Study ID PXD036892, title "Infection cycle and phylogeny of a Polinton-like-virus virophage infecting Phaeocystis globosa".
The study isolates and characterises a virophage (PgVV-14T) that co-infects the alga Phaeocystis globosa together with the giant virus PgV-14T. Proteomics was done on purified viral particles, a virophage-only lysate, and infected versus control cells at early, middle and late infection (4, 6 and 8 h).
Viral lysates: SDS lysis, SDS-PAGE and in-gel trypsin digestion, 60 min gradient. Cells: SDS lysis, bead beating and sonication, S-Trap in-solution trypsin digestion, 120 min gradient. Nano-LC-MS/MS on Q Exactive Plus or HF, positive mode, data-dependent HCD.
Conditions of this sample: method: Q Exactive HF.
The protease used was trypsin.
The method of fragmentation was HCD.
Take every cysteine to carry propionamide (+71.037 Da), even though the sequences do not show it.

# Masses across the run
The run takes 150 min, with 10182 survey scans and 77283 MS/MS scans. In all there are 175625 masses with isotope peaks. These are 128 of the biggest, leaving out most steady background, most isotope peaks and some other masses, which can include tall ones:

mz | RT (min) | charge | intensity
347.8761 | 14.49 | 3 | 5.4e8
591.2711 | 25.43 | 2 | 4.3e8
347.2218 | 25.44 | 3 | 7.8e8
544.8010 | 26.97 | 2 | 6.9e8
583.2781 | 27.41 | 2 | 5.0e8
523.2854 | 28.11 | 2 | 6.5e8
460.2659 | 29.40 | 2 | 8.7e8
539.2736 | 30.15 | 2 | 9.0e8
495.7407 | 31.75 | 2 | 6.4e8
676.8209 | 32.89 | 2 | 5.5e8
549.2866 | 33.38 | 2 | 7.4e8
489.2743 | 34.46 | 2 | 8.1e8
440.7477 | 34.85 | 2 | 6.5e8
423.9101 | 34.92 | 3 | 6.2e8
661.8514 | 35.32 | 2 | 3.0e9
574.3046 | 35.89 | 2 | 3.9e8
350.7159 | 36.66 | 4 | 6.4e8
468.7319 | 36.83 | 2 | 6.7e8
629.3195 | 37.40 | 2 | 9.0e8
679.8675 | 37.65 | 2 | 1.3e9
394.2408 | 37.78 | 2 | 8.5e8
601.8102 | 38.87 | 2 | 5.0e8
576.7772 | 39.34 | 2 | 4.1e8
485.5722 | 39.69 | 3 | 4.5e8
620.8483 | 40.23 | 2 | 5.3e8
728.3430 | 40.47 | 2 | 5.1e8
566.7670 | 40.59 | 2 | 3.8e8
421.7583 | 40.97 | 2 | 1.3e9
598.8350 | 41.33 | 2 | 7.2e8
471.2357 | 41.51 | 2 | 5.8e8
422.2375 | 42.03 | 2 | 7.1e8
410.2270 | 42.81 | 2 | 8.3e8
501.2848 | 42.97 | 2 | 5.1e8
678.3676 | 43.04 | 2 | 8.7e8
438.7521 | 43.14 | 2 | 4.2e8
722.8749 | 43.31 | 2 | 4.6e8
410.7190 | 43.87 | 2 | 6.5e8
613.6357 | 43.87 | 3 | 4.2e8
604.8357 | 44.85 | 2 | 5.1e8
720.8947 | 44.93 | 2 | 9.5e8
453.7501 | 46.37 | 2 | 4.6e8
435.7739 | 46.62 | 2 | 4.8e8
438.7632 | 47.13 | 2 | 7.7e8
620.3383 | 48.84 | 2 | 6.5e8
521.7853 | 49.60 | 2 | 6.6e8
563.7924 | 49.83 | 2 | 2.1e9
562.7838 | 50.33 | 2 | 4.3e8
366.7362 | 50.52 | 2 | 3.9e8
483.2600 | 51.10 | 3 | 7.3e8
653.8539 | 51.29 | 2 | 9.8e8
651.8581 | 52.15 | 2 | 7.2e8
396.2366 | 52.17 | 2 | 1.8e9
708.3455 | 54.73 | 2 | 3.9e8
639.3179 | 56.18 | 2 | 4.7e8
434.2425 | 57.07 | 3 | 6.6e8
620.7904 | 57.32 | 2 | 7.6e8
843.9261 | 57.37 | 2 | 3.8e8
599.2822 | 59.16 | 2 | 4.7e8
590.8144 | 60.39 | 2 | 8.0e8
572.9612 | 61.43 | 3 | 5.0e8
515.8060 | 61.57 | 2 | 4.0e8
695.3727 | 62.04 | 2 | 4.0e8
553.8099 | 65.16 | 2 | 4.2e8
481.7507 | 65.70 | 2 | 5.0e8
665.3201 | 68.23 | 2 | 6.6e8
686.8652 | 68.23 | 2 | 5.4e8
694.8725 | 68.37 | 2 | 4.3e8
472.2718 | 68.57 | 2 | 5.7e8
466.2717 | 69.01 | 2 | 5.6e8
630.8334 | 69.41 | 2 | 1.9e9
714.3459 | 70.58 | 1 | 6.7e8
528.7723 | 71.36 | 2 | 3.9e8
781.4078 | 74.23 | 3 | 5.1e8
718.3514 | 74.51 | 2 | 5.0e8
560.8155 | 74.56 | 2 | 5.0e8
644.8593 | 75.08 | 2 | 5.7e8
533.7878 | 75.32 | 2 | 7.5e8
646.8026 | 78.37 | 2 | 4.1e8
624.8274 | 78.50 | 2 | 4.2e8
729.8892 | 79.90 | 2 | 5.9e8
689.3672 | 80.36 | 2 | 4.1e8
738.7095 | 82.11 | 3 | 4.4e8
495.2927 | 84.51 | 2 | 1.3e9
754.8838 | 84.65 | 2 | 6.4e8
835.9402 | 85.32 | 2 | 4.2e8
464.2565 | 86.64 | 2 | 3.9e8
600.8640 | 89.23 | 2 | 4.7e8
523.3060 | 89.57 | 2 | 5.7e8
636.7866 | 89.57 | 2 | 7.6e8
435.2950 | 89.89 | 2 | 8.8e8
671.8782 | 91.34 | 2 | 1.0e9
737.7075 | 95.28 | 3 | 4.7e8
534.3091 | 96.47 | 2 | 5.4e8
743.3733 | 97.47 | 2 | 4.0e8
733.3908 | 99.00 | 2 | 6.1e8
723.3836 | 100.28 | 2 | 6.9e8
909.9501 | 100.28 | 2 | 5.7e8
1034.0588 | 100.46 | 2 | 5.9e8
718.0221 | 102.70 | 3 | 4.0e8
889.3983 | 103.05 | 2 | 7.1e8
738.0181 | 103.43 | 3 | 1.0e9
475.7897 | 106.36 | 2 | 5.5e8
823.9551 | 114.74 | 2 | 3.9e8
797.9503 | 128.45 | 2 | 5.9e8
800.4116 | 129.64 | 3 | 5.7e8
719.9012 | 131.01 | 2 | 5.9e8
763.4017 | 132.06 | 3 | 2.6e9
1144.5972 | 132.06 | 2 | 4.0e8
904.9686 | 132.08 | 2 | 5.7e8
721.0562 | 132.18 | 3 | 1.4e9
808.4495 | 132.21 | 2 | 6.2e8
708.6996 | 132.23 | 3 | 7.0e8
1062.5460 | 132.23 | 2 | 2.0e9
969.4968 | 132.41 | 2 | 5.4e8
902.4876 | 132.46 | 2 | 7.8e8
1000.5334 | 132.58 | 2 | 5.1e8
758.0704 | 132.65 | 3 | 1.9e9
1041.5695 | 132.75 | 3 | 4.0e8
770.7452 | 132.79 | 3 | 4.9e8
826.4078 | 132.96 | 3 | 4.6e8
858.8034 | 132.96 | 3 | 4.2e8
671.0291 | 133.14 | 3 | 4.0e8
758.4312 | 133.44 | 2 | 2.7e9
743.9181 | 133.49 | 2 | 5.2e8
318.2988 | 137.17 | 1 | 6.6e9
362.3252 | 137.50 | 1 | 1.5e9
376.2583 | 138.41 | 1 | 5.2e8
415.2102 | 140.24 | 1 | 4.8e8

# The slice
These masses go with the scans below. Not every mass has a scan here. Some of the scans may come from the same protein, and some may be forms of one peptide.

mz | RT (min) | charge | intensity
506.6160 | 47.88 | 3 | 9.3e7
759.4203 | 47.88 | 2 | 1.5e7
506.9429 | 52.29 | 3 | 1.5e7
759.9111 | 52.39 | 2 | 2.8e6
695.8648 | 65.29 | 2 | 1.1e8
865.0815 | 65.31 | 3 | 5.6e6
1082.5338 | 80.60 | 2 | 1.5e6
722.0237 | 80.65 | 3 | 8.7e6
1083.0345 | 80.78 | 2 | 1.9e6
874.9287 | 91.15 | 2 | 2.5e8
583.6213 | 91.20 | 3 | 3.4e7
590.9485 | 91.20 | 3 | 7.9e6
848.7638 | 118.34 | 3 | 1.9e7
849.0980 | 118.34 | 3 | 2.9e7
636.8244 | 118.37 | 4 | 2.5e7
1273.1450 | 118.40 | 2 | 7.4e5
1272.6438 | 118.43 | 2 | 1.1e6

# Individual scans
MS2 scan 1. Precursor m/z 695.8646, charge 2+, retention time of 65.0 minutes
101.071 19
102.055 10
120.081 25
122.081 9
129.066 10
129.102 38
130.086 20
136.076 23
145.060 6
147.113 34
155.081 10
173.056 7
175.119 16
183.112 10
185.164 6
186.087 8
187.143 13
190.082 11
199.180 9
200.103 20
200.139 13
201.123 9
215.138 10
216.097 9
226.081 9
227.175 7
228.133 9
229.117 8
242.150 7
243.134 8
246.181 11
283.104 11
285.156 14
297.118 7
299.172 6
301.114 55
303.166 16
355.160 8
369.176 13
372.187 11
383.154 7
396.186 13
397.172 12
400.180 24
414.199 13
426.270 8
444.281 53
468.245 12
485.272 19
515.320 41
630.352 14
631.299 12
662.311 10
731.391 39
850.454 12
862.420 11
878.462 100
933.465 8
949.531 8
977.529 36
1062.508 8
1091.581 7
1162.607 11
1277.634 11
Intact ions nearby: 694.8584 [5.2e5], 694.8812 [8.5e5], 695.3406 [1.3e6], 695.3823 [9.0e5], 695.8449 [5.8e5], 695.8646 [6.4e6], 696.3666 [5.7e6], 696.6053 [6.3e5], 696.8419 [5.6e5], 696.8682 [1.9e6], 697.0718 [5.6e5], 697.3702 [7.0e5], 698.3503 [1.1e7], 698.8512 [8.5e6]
Interpretation: LN(+0.98)GQVFTDAPTVK (0.98)
Source protein: Photosystem II CP47 reaction center protein (psbB, G9FIA1, Phaeocystis antarctica)
Fragment annotation:
- 147.113: y1
- 246.181: y2
- 444.281: y4
- 515.320: y5
- 630.352: y6
- 731.391: y7
- 878.462: y8
- 977.529: y9
- 1162.607: y11
- 1277.634: y12
- 229.117: b2
- 414.199: b4
- 129.102: y1-H2O
- 130.086: y1-NH3
- 426.270: y4-H2O
- 396.186: b4-H2O
- 397.172: b4-NH3
- 201.123: a2
- 145.060: internal N(+0.98)G-CO
- 173.056: internal N(+0.98)G
- 186.087: internal GQ
- 200.139: internal QV-CO
- 228.133: internal QV
- 285.156: internal GQV
- 301.114: internal N(+0.98)GQ
- 400.180: internal N(+0.98)GQV
- 101.071: imm. Q
- 120.081: imm. F

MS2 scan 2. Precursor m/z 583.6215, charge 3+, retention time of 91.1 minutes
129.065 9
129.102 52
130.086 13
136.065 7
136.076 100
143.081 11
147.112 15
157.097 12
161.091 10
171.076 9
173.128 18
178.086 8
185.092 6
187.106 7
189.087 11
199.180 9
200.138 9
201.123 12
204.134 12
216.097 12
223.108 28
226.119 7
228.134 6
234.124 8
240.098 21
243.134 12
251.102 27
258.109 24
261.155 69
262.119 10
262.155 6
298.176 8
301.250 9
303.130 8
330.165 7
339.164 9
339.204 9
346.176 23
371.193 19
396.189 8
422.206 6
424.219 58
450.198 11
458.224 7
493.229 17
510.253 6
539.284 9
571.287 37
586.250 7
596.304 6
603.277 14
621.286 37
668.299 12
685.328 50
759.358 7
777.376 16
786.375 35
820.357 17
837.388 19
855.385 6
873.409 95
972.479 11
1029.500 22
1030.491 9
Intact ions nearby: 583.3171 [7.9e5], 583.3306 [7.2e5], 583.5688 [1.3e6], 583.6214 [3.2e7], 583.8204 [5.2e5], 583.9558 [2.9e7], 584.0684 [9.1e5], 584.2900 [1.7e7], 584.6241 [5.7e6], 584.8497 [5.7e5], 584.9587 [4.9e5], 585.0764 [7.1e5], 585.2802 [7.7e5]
Interpretation: YSIEQVGVSTNFYGGK (0.99)
Source protein: Photosystem II CP47 reaction center protein (psbB, G9FIA1, Phaeocystis antarctica)
Fragment annotation:
- 147.112: y1
- 204.134: y2
- 261.155: y3
- 424.219: y4
- 571.287: y5
- 685.328: y6
- 786.375: y7
- 873.409: y8
- 972.479: y9
- 1029.500: y10
- 251.102: b2
- 493.229: b4
- 621.286: b5
- 777.376: b7
- 129.102: y1-H2O
- 130.086: y1-NH3
- 187.106: y2-NH3
- 668.299: y6-NH3
- 346.176: b3-H2O
- 603.277: b5-H2O
- 223.108: a2
- 157.097: internal VG
- 161.091: internal ST-CO
- 171.076: internal ST-H2O
- 173.128: internal SI-CO
- 189.087: internal ST
- 200.138: internal QV-CO
- 201.123: internal SI
- 216.097: internal TN
- 228.134: internal QV
- 234.124: internal NF-CO
- 240.098: internal EQ-H2O
- 243.134: internal IE
- 258.109: internal EQ
- 262.119: internal NF
- 303.130: internal STN
- 330.165: internal SIE
- 371.193: internal IEQ
- 450.198: internal STNF
- 458.224: internal SIEQ
- 136.076: imm. Y

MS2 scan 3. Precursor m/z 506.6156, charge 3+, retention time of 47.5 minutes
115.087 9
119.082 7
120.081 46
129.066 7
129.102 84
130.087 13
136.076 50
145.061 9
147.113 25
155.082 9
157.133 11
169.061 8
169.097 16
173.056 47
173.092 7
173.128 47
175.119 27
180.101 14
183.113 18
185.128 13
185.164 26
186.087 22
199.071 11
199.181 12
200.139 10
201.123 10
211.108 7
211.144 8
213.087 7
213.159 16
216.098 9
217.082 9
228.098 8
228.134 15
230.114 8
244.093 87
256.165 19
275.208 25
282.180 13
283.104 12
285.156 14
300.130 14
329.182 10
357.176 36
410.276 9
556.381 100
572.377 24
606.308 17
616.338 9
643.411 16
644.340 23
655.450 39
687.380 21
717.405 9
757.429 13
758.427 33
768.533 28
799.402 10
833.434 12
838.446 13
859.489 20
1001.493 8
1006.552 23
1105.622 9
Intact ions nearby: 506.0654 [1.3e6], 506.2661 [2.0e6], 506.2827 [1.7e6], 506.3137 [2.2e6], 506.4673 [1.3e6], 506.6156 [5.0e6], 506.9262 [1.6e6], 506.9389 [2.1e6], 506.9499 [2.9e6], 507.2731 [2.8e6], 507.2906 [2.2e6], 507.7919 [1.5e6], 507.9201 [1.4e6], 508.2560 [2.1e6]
Interpretation: LNGQVFTDAPTVKK (0.99)
Source protein: Photosystem II CP47 reaction center protein (psbB, G9FIA1, Phaeocystis antarctica)
Fragment annotation:
- 147.113: y1
- 275.208: y2
- 572.377: y5
- 643.411: y6
- 859.489: y8
- 1006.552: y9
- 1105.622: y10
- 228.134: b2
- 285.156: b3
- 129.102: y1-H2O
- 130.087: y1-NH3
- 211.108: b2-NH3
- 200.139: a2
- 300.130: internal NGQ
- 120.081: imm. F

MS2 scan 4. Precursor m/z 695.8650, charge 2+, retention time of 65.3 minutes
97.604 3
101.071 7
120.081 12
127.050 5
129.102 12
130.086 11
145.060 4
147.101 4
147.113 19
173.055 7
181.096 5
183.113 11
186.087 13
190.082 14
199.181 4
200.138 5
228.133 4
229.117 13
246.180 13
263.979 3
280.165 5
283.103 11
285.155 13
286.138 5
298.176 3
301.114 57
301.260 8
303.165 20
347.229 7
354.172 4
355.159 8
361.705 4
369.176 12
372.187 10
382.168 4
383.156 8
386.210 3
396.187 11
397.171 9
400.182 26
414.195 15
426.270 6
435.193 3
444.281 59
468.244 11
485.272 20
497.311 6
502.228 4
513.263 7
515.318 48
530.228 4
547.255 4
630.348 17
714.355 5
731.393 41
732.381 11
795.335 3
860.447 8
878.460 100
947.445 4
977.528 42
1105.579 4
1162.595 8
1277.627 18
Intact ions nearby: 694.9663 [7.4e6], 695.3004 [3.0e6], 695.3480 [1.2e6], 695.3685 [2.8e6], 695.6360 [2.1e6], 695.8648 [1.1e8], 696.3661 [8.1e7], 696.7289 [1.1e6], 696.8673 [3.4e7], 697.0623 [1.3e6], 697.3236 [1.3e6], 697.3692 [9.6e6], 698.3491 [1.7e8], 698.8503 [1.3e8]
Same precursor as scan 1 and at about the same time. Recurring here: that scan's y4, y5, y6, y7, y8, y9, y11 and y12.
Interpretation: LN(+0.98)GQVFTDAPTVK (0.99)
Source protein: Photosystem II CP47 reaction center protein (psbB, G9FIA1, Phaeocystis antarctica)
Fragment annotation:
- 147.113: y1
- 246.180: y2
- 347.229: y3
- 444.281: y4
- 515.318: y5
- 630.348: y6
- 731.393: y7
- 878.460: y8
- 977.528: y9
- 1105.579: y10
- 1162.595: y11
- 1277.627: y12
- 229.117: b2
- 286.138: b3
- 414.195: b4
- 513.263: b5
- 947.445: b9
- 129.102: y1-H2O
- 130.086: y1-NH3
- 426.270: y4-H2O
- 497.311: y5-H2O
- 860.447: y8-H2O
- 396.187: b4-H2O
- 397.171: b4-NH3
- 485.272: a5
- 145.060: internal N(+0.98)G-CO
- 173.055: internal N(+0.98)G
- 186.087: internal GQ
- 200.138: internal QV-CO
- 228.133: internal QV
- 280.165: internal PTV-H2O
- 285.155: internal GQV
- 298.176: internal PTV
- 301.114: internal N(+0.98)GQ
- 400.182: internal N(+0.98)GQV
- 101.071: imm. Q
- 120.081: imm. F

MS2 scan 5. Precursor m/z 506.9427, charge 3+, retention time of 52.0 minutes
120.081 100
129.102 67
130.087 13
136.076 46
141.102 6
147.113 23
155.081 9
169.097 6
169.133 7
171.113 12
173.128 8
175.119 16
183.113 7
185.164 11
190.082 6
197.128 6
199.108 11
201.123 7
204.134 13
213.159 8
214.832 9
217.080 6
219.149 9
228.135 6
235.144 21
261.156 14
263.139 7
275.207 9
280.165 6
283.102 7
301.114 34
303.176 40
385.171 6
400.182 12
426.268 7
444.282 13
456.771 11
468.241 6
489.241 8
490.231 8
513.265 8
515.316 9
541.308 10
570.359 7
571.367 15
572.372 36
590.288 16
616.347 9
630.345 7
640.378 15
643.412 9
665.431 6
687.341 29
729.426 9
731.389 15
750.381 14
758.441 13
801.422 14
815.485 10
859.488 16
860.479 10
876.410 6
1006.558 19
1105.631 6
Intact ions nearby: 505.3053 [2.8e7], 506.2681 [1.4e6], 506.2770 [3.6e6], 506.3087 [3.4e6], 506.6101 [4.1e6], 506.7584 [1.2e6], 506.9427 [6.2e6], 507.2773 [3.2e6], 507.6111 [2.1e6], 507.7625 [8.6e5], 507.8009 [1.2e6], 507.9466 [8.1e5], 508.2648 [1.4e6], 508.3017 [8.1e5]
Against scan 3, this peptide measures about 0.98 Da heavier. Shared peaks include scan 3's y1, y2, y5, y6, y8, y9 and y10.
Interpretation: LN(+0.98)GQVFTDAPTVKK (0.75); else LNGQ(+0.98)VFTDAPTVKK (0.20)
These differ only in where the modification sits.
Source protein: Photosystem II CP47 reaction center protein (psbB, G9FIA1, Phaeocystis antarctica)
Fragment annotation, assuming the first:
- 147.113: y1
- 275.207: y2
- 572.372: y5
- 643.412: y6
- 758.441: y7
- 859.488: y8
- 1006.558: y9
- 1105.631: y10
- 513.265: b5
- 876.410: b8
- 129.102: y1-H2O
- 130.087: y1-NH3
- 201.123: a2
- 301.114: internal N(+0.98)GQ
- 385.171: internal TDAP
- 400.182: internal N(+0.98)GQV
- 426.268: internal PTVK
- 120.081: imm. F

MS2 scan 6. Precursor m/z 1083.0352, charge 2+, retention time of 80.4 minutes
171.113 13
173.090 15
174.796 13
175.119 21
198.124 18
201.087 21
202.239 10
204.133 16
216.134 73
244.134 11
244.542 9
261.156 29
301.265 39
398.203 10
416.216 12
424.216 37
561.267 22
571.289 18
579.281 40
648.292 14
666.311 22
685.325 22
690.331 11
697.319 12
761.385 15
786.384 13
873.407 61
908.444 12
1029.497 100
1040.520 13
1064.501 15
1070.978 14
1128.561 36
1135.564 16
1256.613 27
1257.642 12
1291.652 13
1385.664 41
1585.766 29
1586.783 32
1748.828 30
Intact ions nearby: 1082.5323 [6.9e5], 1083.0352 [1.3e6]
Interpretation: AESKYSIEQVGVSTNFYGGK with an M+1 precursor (0.99)
Source protein: Photosystem II CP47 reaction center protein (psbB, G9FIA1, Phaeocystis antarctica)
Fragment annotation:
- 204.133: y2
- 261.156: y3
- 424.216: y4
- 571.289: y5
- 685.325: y6
- 786.384: y7
- 873.407: y8
- 1029.497: y10
- 1128.561: y11
- 1256.613: y12
- 1385.664: y13
- 1585.766: y15
- 1748.828: y16
- 201.087: b2
- 416.216: b4
- 579.281: b5
- 666.311: b6
- 908.444: b8
- 1135.564: b10
- 1291.652: b12
- 398.203: b4-H2O
- 561.267: b5-H2O
- 648.292: b6-H2O
- 761.385: b7-H2O
- 173.090: a2
- 198.124: internal SK-H2O
- 216.134: internal SK
- 1586.783: y15 iso1

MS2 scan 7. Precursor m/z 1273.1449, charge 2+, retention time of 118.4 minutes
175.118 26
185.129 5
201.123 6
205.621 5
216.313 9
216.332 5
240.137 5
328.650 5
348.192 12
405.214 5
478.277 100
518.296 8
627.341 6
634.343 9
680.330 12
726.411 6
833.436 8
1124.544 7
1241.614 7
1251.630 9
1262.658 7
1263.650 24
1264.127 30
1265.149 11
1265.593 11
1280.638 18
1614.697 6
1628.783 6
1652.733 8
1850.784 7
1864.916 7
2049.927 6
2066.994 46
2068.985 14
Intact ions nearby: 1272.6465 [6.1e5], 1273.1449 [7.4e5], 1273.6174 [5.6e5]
Interpretation: KAQLGEVFEFDRTTLESDGVFR with an M+1 precursor (0.90)
Source protein: Photosystem II CP47 reaction center protein (psbB, G9FIA1, Phaeocystis antarctica)
Fragment annotation:
- 175.118: y1
- 478.277: y4
- 680.330: y6
- 1124.544: y10
- 1280.638: y11
- 627.341: b6
- 726.411: b7
- 1864.916: b16
- 2066.994: b18
- 1262.658: y11-H2O
- 2049.927: b18-NH3
- 1263.650: prec-H2O^2+
- 1264.127: prec-NH3^2+

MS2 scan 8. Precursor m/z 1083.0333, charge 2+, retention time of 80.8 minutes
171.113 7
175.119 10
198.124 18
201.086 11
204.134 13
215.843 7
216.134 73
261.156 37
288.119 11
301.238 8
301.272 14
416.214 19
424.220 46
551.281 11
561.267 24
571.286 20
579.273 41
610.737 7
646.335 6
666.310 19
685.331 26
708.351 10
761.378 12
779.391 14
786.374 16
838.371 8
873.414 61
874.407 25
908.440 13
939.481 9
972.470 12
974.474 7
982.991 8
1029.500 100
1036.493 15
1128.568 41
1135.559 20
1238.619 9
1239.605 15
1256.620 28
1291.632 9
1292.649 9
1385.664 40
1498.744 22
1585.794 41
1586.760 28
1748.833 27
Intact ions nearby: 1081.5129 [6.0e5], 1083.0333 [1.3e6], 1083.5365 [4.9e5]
Interpretation: AESKYSIEQVGVSTNFYGGK with an M+1 precursor (0.99)
Source protein: Photosystem II CP47 reaction center protein (psbB, G9FIA1, Phaeocystis antarctica)
Fragment annotation:
- 204.134: y2
- 261.156: y3
- 424.220: y4
- 571.286: y5
- 685.331: y6
- 786.374: y7
- 873.414: y8
- 972.470: y9
- 1029.500: y10
- 1128.568: y11
- 1256.620: y12
- 1385.664: y13
- 1498.744: y14
- 1585.794: y15
- 1748.833: y16
- 201.086: b2
- 288.119: b3
- 416.214: b4
- 579.273: b5
- 666.310: b6
- 779.391: b7
- 908.440: b8
- 1036.493: b9
- 1135.559: b10
- 1291.632: b12
- 646.335: b12^2+
- 1238.619: y12-H2O
- 1239.605: y12-NH3
- 561.267: b5-H2O
- 761.378: b7-H2O
- 551.281: a5
- 198.124: internal SK-H2O
- 216.134: internal SK

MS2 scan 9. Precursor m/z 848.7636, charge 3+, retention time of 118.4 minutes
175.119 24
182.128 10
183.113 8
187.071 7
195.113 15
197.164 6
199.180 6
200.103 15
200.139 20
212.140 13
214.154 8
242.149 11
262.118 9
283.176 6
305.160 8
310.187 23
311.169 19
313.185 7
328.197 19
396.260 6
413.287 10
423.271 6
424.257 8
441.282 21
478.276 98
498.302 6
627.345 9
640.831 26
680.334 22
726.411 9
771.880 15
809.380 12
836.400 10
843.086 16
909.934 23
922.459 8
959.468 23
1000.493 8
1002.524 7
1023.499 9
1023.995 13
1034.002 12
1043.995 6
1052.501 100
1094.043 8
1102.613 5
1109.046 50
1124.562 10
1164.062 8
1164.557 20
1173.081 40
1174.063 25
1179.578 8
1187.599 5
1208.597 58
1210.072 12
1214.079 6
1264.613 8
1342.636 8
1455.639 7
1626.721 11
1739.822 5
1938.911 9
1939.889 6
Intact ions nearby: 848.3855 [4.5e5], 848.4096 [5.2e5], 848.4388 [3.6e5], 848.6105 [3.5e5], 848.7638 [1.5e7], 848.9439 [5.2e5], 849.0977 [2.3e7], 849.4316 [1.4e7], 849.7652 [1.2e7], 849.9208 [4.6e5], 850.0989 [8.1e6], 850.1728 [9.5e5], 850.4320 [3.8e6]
Interpretation: KAQLGEVFEFDRTTLESDGVFR (0.99)
Source protein: Photosystem II CP47 reaction center protein (psbB, G9FIA1, Phaeocystis antarctica)
Fragment annotation:
- 175.119: y1
- 478.276: y4
- 680.334: y6
- 809.380: y7
- 922.459: y8
- 1023.499: y9
- 1124.562: y10
- 640.831: y11^2+
- 771.880: y13^2+
- 836.400: y14^2+
- 909.934: y15^2+
- 959.468: y16^2+
- 1023.995: y17^2+
- 1052.501: y18^2+
- 1109.046: y19^2+
- 1173.081: y20^2+
- 1208.597: y21^2+
- 200.139: b2
- 328.197: b3
- 441.282: b4
- 498.302: b5
- 627.345: b6
- 726.411: b7
- 1002.524: b9
- 1264.613: b11
- 1034.002: b18^2+
- 305.160: y2-NH3
- 1043.995: y18-NH3^2+
- 1164.062: y20-H2O^2+
- 1164.557: y20-NH3^2+
- 182.128: b2-H2O
- 183.113: b2-NH3
- 310.187: b3-H2O
- 311.169: b3-NH3
- 423.271: b4-H2O
- 424.257: b4-NH3
- 212.140: b4-H2O^2+
- 413.287: a4
- 843.086: prec-NH3^3+
- 187.071: internal GE
- 200.103: internal AQ
- 214.154: internal QL-CO
- 242.149: internal QL
- 313.185: internal AQL

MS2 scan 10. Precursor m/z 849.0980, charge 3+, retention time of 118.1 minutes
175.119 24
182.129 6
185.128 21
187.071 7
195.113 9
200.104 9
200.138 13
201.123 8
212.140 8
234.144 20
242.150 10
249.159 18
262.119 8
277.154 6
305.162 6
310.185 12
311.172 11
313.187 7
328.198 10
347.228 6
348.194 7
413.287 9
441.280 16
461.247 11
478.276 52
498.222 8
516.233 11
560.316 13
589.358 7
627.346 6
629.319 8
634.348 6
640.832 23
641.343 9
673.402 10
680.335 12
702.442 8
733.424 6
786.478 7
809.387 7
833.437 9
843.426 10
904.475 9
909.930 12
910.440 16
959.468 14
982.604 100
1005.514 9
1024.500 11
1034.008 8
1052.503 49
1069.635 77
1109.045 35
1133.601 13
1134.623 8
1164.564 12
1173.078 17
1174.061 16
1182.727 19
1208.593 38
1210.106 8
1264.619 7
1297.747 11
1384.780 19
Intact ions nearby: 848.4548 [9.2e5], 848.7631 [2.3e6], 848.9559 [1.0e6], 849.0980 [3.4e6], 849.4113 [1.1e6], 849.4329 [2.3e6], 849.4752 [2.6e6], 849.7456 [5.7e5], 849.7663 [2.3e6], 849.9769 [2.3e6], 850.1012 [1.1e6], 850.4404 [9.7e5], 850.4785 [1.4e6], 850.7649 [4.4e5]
Interpretation: KAQLGEVFEFDRTTLESDGVFR with an M+1 precursor (0.99)
Source protein: Photosystem II CP47 reaction center protein (psbB, G9FIA1, Phaeocystis antarctica)
Fragment annotation:
- 175.119: y1
- 478.276: y4
- 680.335: y6
- 640.832: y11^2+
- 909.930: y15^2+
- 959.468: y16^2+
- 1052.503: y18^2+
- 1109.045: y19^2+
- 1173.078: y20^2+
- 1208.593: y21^2+
- 200.138: b2
- 328.198: b3
- 441.280: b4
- 627.346: b6
- 1264.619: b11
- 1034.008: b18^2+
- 305.162: y2-NH3
- 461.247: y4-NH3
- 1164.564: y20-NH3^2+
- 182.129: b2-H2O
- 310.185: b3-H2O
- 311.172: b3-NH3
- 212.140: b4-H2O^2+
- 413.287: a4
- 187.071: internal GE
- 200.104: internal AQ
- 242.150: internal QL
- 313.187: internal AQL
- 910.440: y15^2+ iso1

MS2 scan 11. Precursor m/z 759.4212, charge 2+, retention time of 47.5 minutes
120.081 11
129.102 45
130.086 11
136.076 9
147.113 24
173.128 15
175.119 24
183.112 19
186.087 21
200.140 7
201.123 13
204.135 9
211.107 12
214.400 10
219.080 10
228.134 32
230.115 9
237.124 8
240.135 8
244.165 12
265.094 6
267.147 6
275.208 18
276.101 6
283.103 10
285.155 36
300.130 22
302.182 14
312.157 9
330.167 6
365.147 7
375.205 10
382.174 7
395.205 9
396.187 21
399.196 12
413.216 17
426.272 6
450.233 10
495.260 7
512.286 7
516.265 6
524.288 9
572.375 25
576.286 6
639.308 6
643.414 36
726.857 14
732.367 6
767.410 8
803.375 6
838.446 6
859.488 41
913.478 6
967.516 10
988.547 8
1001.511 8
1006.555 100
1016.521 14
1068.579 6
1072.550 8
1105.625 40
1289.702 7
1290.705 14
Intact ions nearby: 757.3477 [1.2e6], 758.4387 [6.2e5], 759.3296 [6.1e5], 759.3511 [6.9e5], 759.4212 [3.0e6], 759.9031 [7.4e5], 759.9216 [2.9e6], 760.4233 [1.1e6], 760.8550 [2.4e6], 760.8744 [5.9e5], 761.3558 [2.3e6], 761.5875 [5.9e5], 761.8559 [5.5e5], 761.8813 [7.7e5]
Same neutral mass as scan 3, in a different charge state and at about the same time. The peaks in common include that scan's b3, y1, y2, y5, y6, y8, y9 and y10.
Interpretation: LNGQVFTDAPTVKK (0.99)
Source protein: Photosystem II CP47 reaction center protein (psbB, G9FIA1, Phaeocystis antarctica)
Fragment annotation:
- 147.113: y1
- 275.208: y2
- 572.375: y5
- 643.414: y6
- 859.488: y8
- 1006.555: y9
- 1105.625: y10
- 1290.705: y12
- 228.134: b2
- 285.155: b3
- 413.216: b4
- 512.286: b5
- 129.102: y1-H2O
- 130.086: y1-NH3
- 988.547: y9-H2O
- 211.107: b2-NH3
- 267.147: b3-H2O
- 395.205: b4-H2O
- 396.187: b4-NH3
- 495.260: b5-NH3
- 200.140: a2
- 173.128: internal TV-CO
- 183.112: internal TV-H2O
- 186.087: internal GQ
- 201.123: internal TV
- 300.130: internal NGQ
- 375.205: internal QVF
- 399.196: internal NGQV
- 426.272: internal PTVK
- 120.081: imm. F

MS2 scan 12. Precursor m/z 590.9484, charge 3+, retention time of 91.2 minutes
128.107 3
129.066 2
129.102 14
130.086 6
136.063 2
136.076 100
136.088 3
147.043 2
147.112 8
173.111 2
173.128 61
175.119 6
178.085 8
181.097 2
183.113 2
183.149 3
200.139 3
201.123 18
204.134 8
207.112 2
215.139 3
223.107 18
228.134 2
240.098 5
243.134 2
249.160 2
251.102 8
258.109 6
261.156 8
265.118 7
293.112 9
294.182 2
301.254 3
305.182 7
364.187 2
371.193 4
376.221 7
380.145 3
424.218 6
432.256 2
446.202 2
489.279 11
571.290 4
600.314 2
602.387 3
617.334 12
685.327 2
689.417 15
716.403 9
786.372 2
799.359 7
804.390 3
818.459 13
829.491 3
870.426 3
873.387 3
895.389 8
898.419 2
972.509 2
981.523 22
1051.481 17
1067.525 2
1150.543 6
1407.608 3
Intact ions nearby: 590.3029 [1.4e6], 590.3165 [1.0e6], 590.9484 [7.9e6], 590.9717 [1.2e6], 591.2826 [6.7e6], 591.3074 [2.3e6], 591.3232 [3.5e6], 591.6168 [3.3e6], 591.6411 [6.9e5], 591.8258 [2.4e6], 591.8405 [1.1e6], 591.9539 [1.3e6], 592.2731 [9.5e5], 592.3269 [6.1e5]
Interpretation: unknown

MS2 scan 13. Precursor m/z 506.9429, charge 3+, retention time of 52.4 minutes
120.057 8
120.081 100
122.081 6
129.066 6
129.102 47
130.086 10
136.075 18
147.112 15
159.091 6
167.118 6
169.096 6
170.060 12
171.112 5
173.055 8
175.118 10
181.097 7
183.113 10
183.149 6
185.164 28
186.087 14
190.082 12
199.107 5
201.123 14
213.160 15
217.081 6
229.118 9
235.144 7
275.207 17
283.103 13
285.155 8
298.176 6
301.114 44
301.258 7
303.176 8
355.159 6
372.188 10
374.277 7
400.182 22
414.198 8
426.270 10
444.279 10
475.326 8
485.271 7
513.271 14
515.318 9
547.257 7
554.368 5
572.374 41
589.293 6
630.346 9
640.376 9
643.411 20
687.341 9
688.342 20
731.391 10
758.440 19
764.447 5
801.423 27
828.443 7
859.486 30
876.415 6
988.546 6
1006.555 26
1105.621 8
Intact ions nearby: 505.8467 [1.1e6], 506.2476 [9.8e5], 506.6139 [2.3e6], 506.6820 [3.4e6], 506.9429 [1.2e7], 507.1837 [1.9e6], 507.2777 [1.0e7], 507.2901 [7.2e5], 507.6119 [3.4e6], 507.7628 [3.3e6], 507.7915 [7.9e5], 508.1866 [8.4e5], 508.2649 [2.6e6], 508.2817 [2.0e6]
Relative to scan 11, this peptide measures about 0.98 Da heavier. Recurring here: scan 11's y1, y2, y5, y6, y8, y9 and y10. Moved by the same mass: scan 11's b2 to 229.118, b4 to 414.198, b5 to 513.271.
Interpretation: LN(+0.98)GQVFTDAPTVKK (0.98)
Source protein: Photosystem II CP47 reaction center protein (psbB, G9FIA1, Phaeocystis antarctica)
Fragment annotation:
- 147.112: y1
- 275.207: y2
- 374.277: y3
- 475.326: y4
- 572.374: y5
- 643.411: y6
- 758.440: y7
- 859.486: y8
- 1006.555: y9
- 1105.621: y10
- 229.118: b2
- 414.198: b4
- 513.271: b5
- 876.415: b8
- 129.102: y1-H2O
- 130.086: y1-NH3
- 554.368: y5-H2O
- 988.546: y9-H2O
- 201.123: a2
- 485.271: a5
- 169.096: internal AP
- 171.112: internal PT-CO
- 173.055: internal N(+0.98)G
- 181.097: internal PT-H2O
- 186.087: internal GQ
- 199.107: internal PT
- 217.081: internal TD
- 285.155: internal GQV
- 298.176: internal PTV
- 301.114: internal N(+0.98)GQ
- 400.182: internal N(+0.98)GQV
- 426.270: internal PTVK
- 120.081: imm. F

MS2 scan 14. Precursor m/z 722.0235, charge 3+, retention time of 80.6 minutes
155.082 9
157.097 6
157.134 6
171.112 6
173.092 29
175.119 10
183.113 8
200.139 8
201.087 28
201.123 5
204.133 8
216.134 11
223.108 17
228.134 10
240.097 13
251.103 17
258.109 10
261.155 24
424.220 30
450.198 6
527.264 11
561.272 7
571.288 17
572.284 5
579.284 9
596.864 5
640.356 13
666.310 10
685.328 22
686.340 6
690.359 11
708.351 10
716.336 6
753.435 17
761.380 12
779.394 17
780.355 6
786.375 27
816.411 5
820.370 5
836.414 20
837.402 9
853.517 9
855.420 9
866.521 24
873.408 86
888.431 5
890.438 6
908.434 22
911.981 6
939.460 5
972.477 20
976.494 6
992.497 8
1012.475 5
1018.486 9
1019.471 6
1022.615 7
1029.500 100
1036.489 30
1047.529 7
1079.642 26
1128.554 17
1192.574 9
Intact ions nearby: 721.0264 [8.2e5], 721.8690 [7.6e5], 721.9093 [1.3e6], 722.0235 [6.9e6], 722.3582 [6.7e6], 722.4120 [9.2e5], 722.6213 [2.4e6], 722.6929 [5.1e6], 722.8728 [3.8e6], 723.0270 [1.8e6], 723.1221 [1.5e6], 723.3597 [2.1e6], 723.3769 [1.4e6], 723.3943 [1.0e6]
Compared with scan 2, this peptide measures about 415.21 Da heavier. The peaks in common include that scan's y3, y4, y5, y6, y7, y8, y9 and y10. Shifted by that mass: scan 2's b2 to 666.310 (b6 here), b4 to 908.434 (b8 here), b5 to 1036.489 (b9 here), b7 to 1192.574 (b11 here).
Interpretation: AESKYSIEQVGVSTNFYGGK (0.99)
Source protein: Photosystem II CP47 reaction center protein (psbB, G9FIA1, Phaeocystis antarctica)
Fragment annotation:
- 204.133: y2
- 261.155: y3
- 424.220: y4
- 571.288: y5
- 685.328: y6
- 786.375: y7
- 873.408: y8
- 972.477: y9
- 1029.500: y10
- 1128.554: y11
- 201.087: b2
- 579.284: b5
- 666.310: b6
- 779.394: b7
- 908.434: b8
- 1036.489: b9
- 1192.574: b11
- 1012.475: y10-NH3
- 561.272: b5-H2O
- 761.380: b7-H2O
- 890.438: b8-H2O
- 1018.486: b9-H2O
- 1019.471: b9-NH3
- 173.092: a2
- 716.336: prec-NH3^3+
- 157.097: internal VG
- 183.113: internal SI-H2O
- 200.139: internal QV-CO
- 201.123: internal SI
- 216.134: internal SK
- 223.108: internal YS-CO
- 228.134: internal QV
- 240.097: internal EQ-H2O
- 251.103: internal YS
- 258.109: internal EQ
- 450.198: internal STNF

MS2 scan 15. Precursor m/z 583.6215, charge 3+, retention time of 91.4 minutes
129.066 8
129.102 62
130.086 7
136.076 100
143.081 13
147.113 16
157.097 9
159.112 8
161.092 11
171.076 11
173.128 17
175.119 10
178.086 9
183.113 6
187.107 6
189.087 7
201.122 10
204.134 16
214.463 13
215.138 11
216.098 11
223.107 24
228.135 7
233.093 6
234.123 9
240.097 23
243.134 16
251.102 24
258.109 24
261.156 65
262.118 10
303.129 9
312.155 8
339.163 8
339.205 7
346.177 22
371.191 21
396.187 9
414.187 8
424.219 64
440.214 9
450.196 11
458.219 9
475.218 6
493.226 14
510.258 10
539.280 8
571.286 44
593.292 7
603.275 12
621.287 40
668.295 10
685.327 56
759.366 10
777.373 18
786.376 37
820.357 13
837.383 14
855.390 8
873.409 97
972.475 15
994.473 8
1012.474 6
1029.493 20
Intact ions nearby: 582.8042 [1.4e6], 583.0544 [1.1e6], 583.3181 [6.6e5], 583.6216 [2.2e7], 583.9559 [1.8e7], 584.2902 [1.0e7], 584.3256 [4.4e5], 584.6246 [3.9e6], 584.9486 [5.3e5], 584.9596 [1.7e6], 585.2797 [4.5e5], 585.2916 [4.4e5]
The same precursor as scan 2 and at about the same time. The peaks in common include scan 2's y3, y4, y5, y6, y7, y8, y9 and y10.
Interpretation: YSIEQVGVSTNFYGGK (0.99)
Source protein: Photosystem II CP47 reaction center protein (psbB, G9FIA1, Phaeocystis antarctica)
Fragment annotation:
- 147.113: y1
- 204.134: y2
- 261.156: y3
- 424.219: y4
- 571.286: y5
- 685.327: y6
- 786.376: y7
- 873.409: y8
- 972.475: y9
- 1029.493: y10
- 251.102: b2
- 493.226: b4
- 621.287: b5
- 777.373: b7
- 129.102: y1-H2O
- 130.086: y1-NH3
- 187.107: y2-NH3
- 855.390: y8-H2O
- 1012.474: y10-NH3
- 233.093: b2-H2O
- 346.177: b3-H2O
- 475.218: b4-H2O
- 603.275: b5-H2O
- 759.366: b7-H2O
- 223.107: a2
- 593.292: a5
- 157.097: internal VG
- 161.092: internal ST-CO
- 171.076: internal ST-H2O
- 173.128: internal SI-CO
- 183.113: internal SI-H2O
- 189.087: internal ST
- 201.122: internal SI
- 215.138: internal IE-CO
- 216.098: internal TN
- 228.135: internal QV
- 234.123: internal NF-CO
- 240.097: internal EQ-H2O
- 243.134: internal IE
- 258.109: internal EQ
- 262.118: internal NF
- 303.129: internal STN
- 371.191: internal IEQ
- 450.196: internal STNF
- 136.076: imm. Y

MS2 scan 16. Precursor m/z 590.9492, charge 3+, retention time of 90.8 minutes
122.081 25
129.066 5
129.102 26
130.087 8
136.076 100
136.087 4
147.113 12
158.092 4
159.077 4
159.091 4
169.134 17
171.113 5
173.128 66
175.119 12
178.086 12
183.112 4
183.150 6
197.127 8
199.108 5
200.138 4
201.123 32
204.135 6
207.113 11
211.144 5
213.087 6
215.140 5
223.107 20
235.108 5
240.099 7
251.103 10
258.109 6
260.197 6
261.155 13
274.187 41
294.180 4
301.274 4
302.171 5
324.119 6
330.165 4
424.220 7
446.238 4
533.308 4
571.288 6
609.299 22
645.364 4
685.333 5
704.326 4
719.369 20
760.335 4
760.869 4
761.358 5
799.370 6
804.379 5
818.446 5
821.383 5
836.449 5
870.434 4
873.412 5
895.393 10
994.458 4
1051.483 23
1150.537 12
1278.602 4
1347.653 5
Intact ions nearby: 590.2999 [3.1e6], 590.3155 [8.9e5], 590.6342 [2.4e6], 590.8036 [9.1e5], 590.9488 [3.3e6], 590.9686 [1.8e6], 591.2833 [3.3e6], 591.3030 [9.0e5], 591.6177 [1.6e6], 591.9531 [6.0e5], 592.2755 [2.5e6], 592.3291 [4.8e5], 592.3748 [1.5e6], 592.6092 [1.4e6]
Interpretation: no reliable match

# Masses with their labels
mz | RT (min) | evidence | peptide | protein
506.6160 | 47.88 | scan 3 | LNGQVFTDAPTVKK | psbB
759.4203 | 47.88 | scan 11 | LNGQVFTDAPTVKK | psbB
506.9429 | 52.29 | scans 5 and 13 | LN(+0.98)GQVFTDAPTVKK | psbB
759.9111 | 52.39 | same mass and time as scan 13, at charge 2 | LN(+0.98)GQVFTDAPTVKK | psbB
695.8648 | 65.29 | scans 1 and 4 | LN(+0.98)GQVFTDAPTVK | psbB
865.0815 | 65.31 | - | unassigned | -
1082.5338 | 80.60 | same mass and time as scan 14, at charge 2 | AESKYSIEQVGVSTNFYGGK | psbB
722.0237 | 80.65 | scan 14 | AESKYSIEQVGVSTNFYGGK | psbB
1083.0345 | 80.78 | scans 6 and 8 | AESKYSIEQVGVSTNFYGGK with an M+1 precursor | psbB
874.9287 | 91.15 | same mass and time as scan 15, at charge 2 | YSIEQVGVSTNFYGGK | psbB
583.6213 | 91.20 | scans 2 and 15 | YSIEQVGVSTNFYGGK | psbB
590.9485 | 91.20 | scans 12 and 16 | unassigned | -
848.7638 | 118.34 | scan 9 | KAQLGEVFEFDRTTLESDGVFR | psbB
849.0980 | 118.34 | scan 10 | KAQLGEVFEFDRTTLESDGVFR with an M+1 precursor | psbB
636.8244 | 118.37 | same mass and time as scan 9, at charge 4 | KAQLGEVFEFDRTTLESDGVFR | psbB
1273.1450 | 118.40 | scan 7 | KAQLGEVFEFDRTTLESDGVFR with an M+1 precursor | psbB
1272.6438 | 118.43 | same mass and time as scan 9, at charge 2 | KAQLGEVFEFDRTTLESDGVFR | psbB

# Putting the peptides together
- Scans 1, 2, 3, 4, 5, 6, 7, 8, 9, 10, 11, 13, 14 and 15: 5 peptides of Photosystem II CP47 reaction center protein (psbB, G9FIA1, Phaeocystis antarctica). These scans cover residues 386-419 and 423-444 of its 509 residues.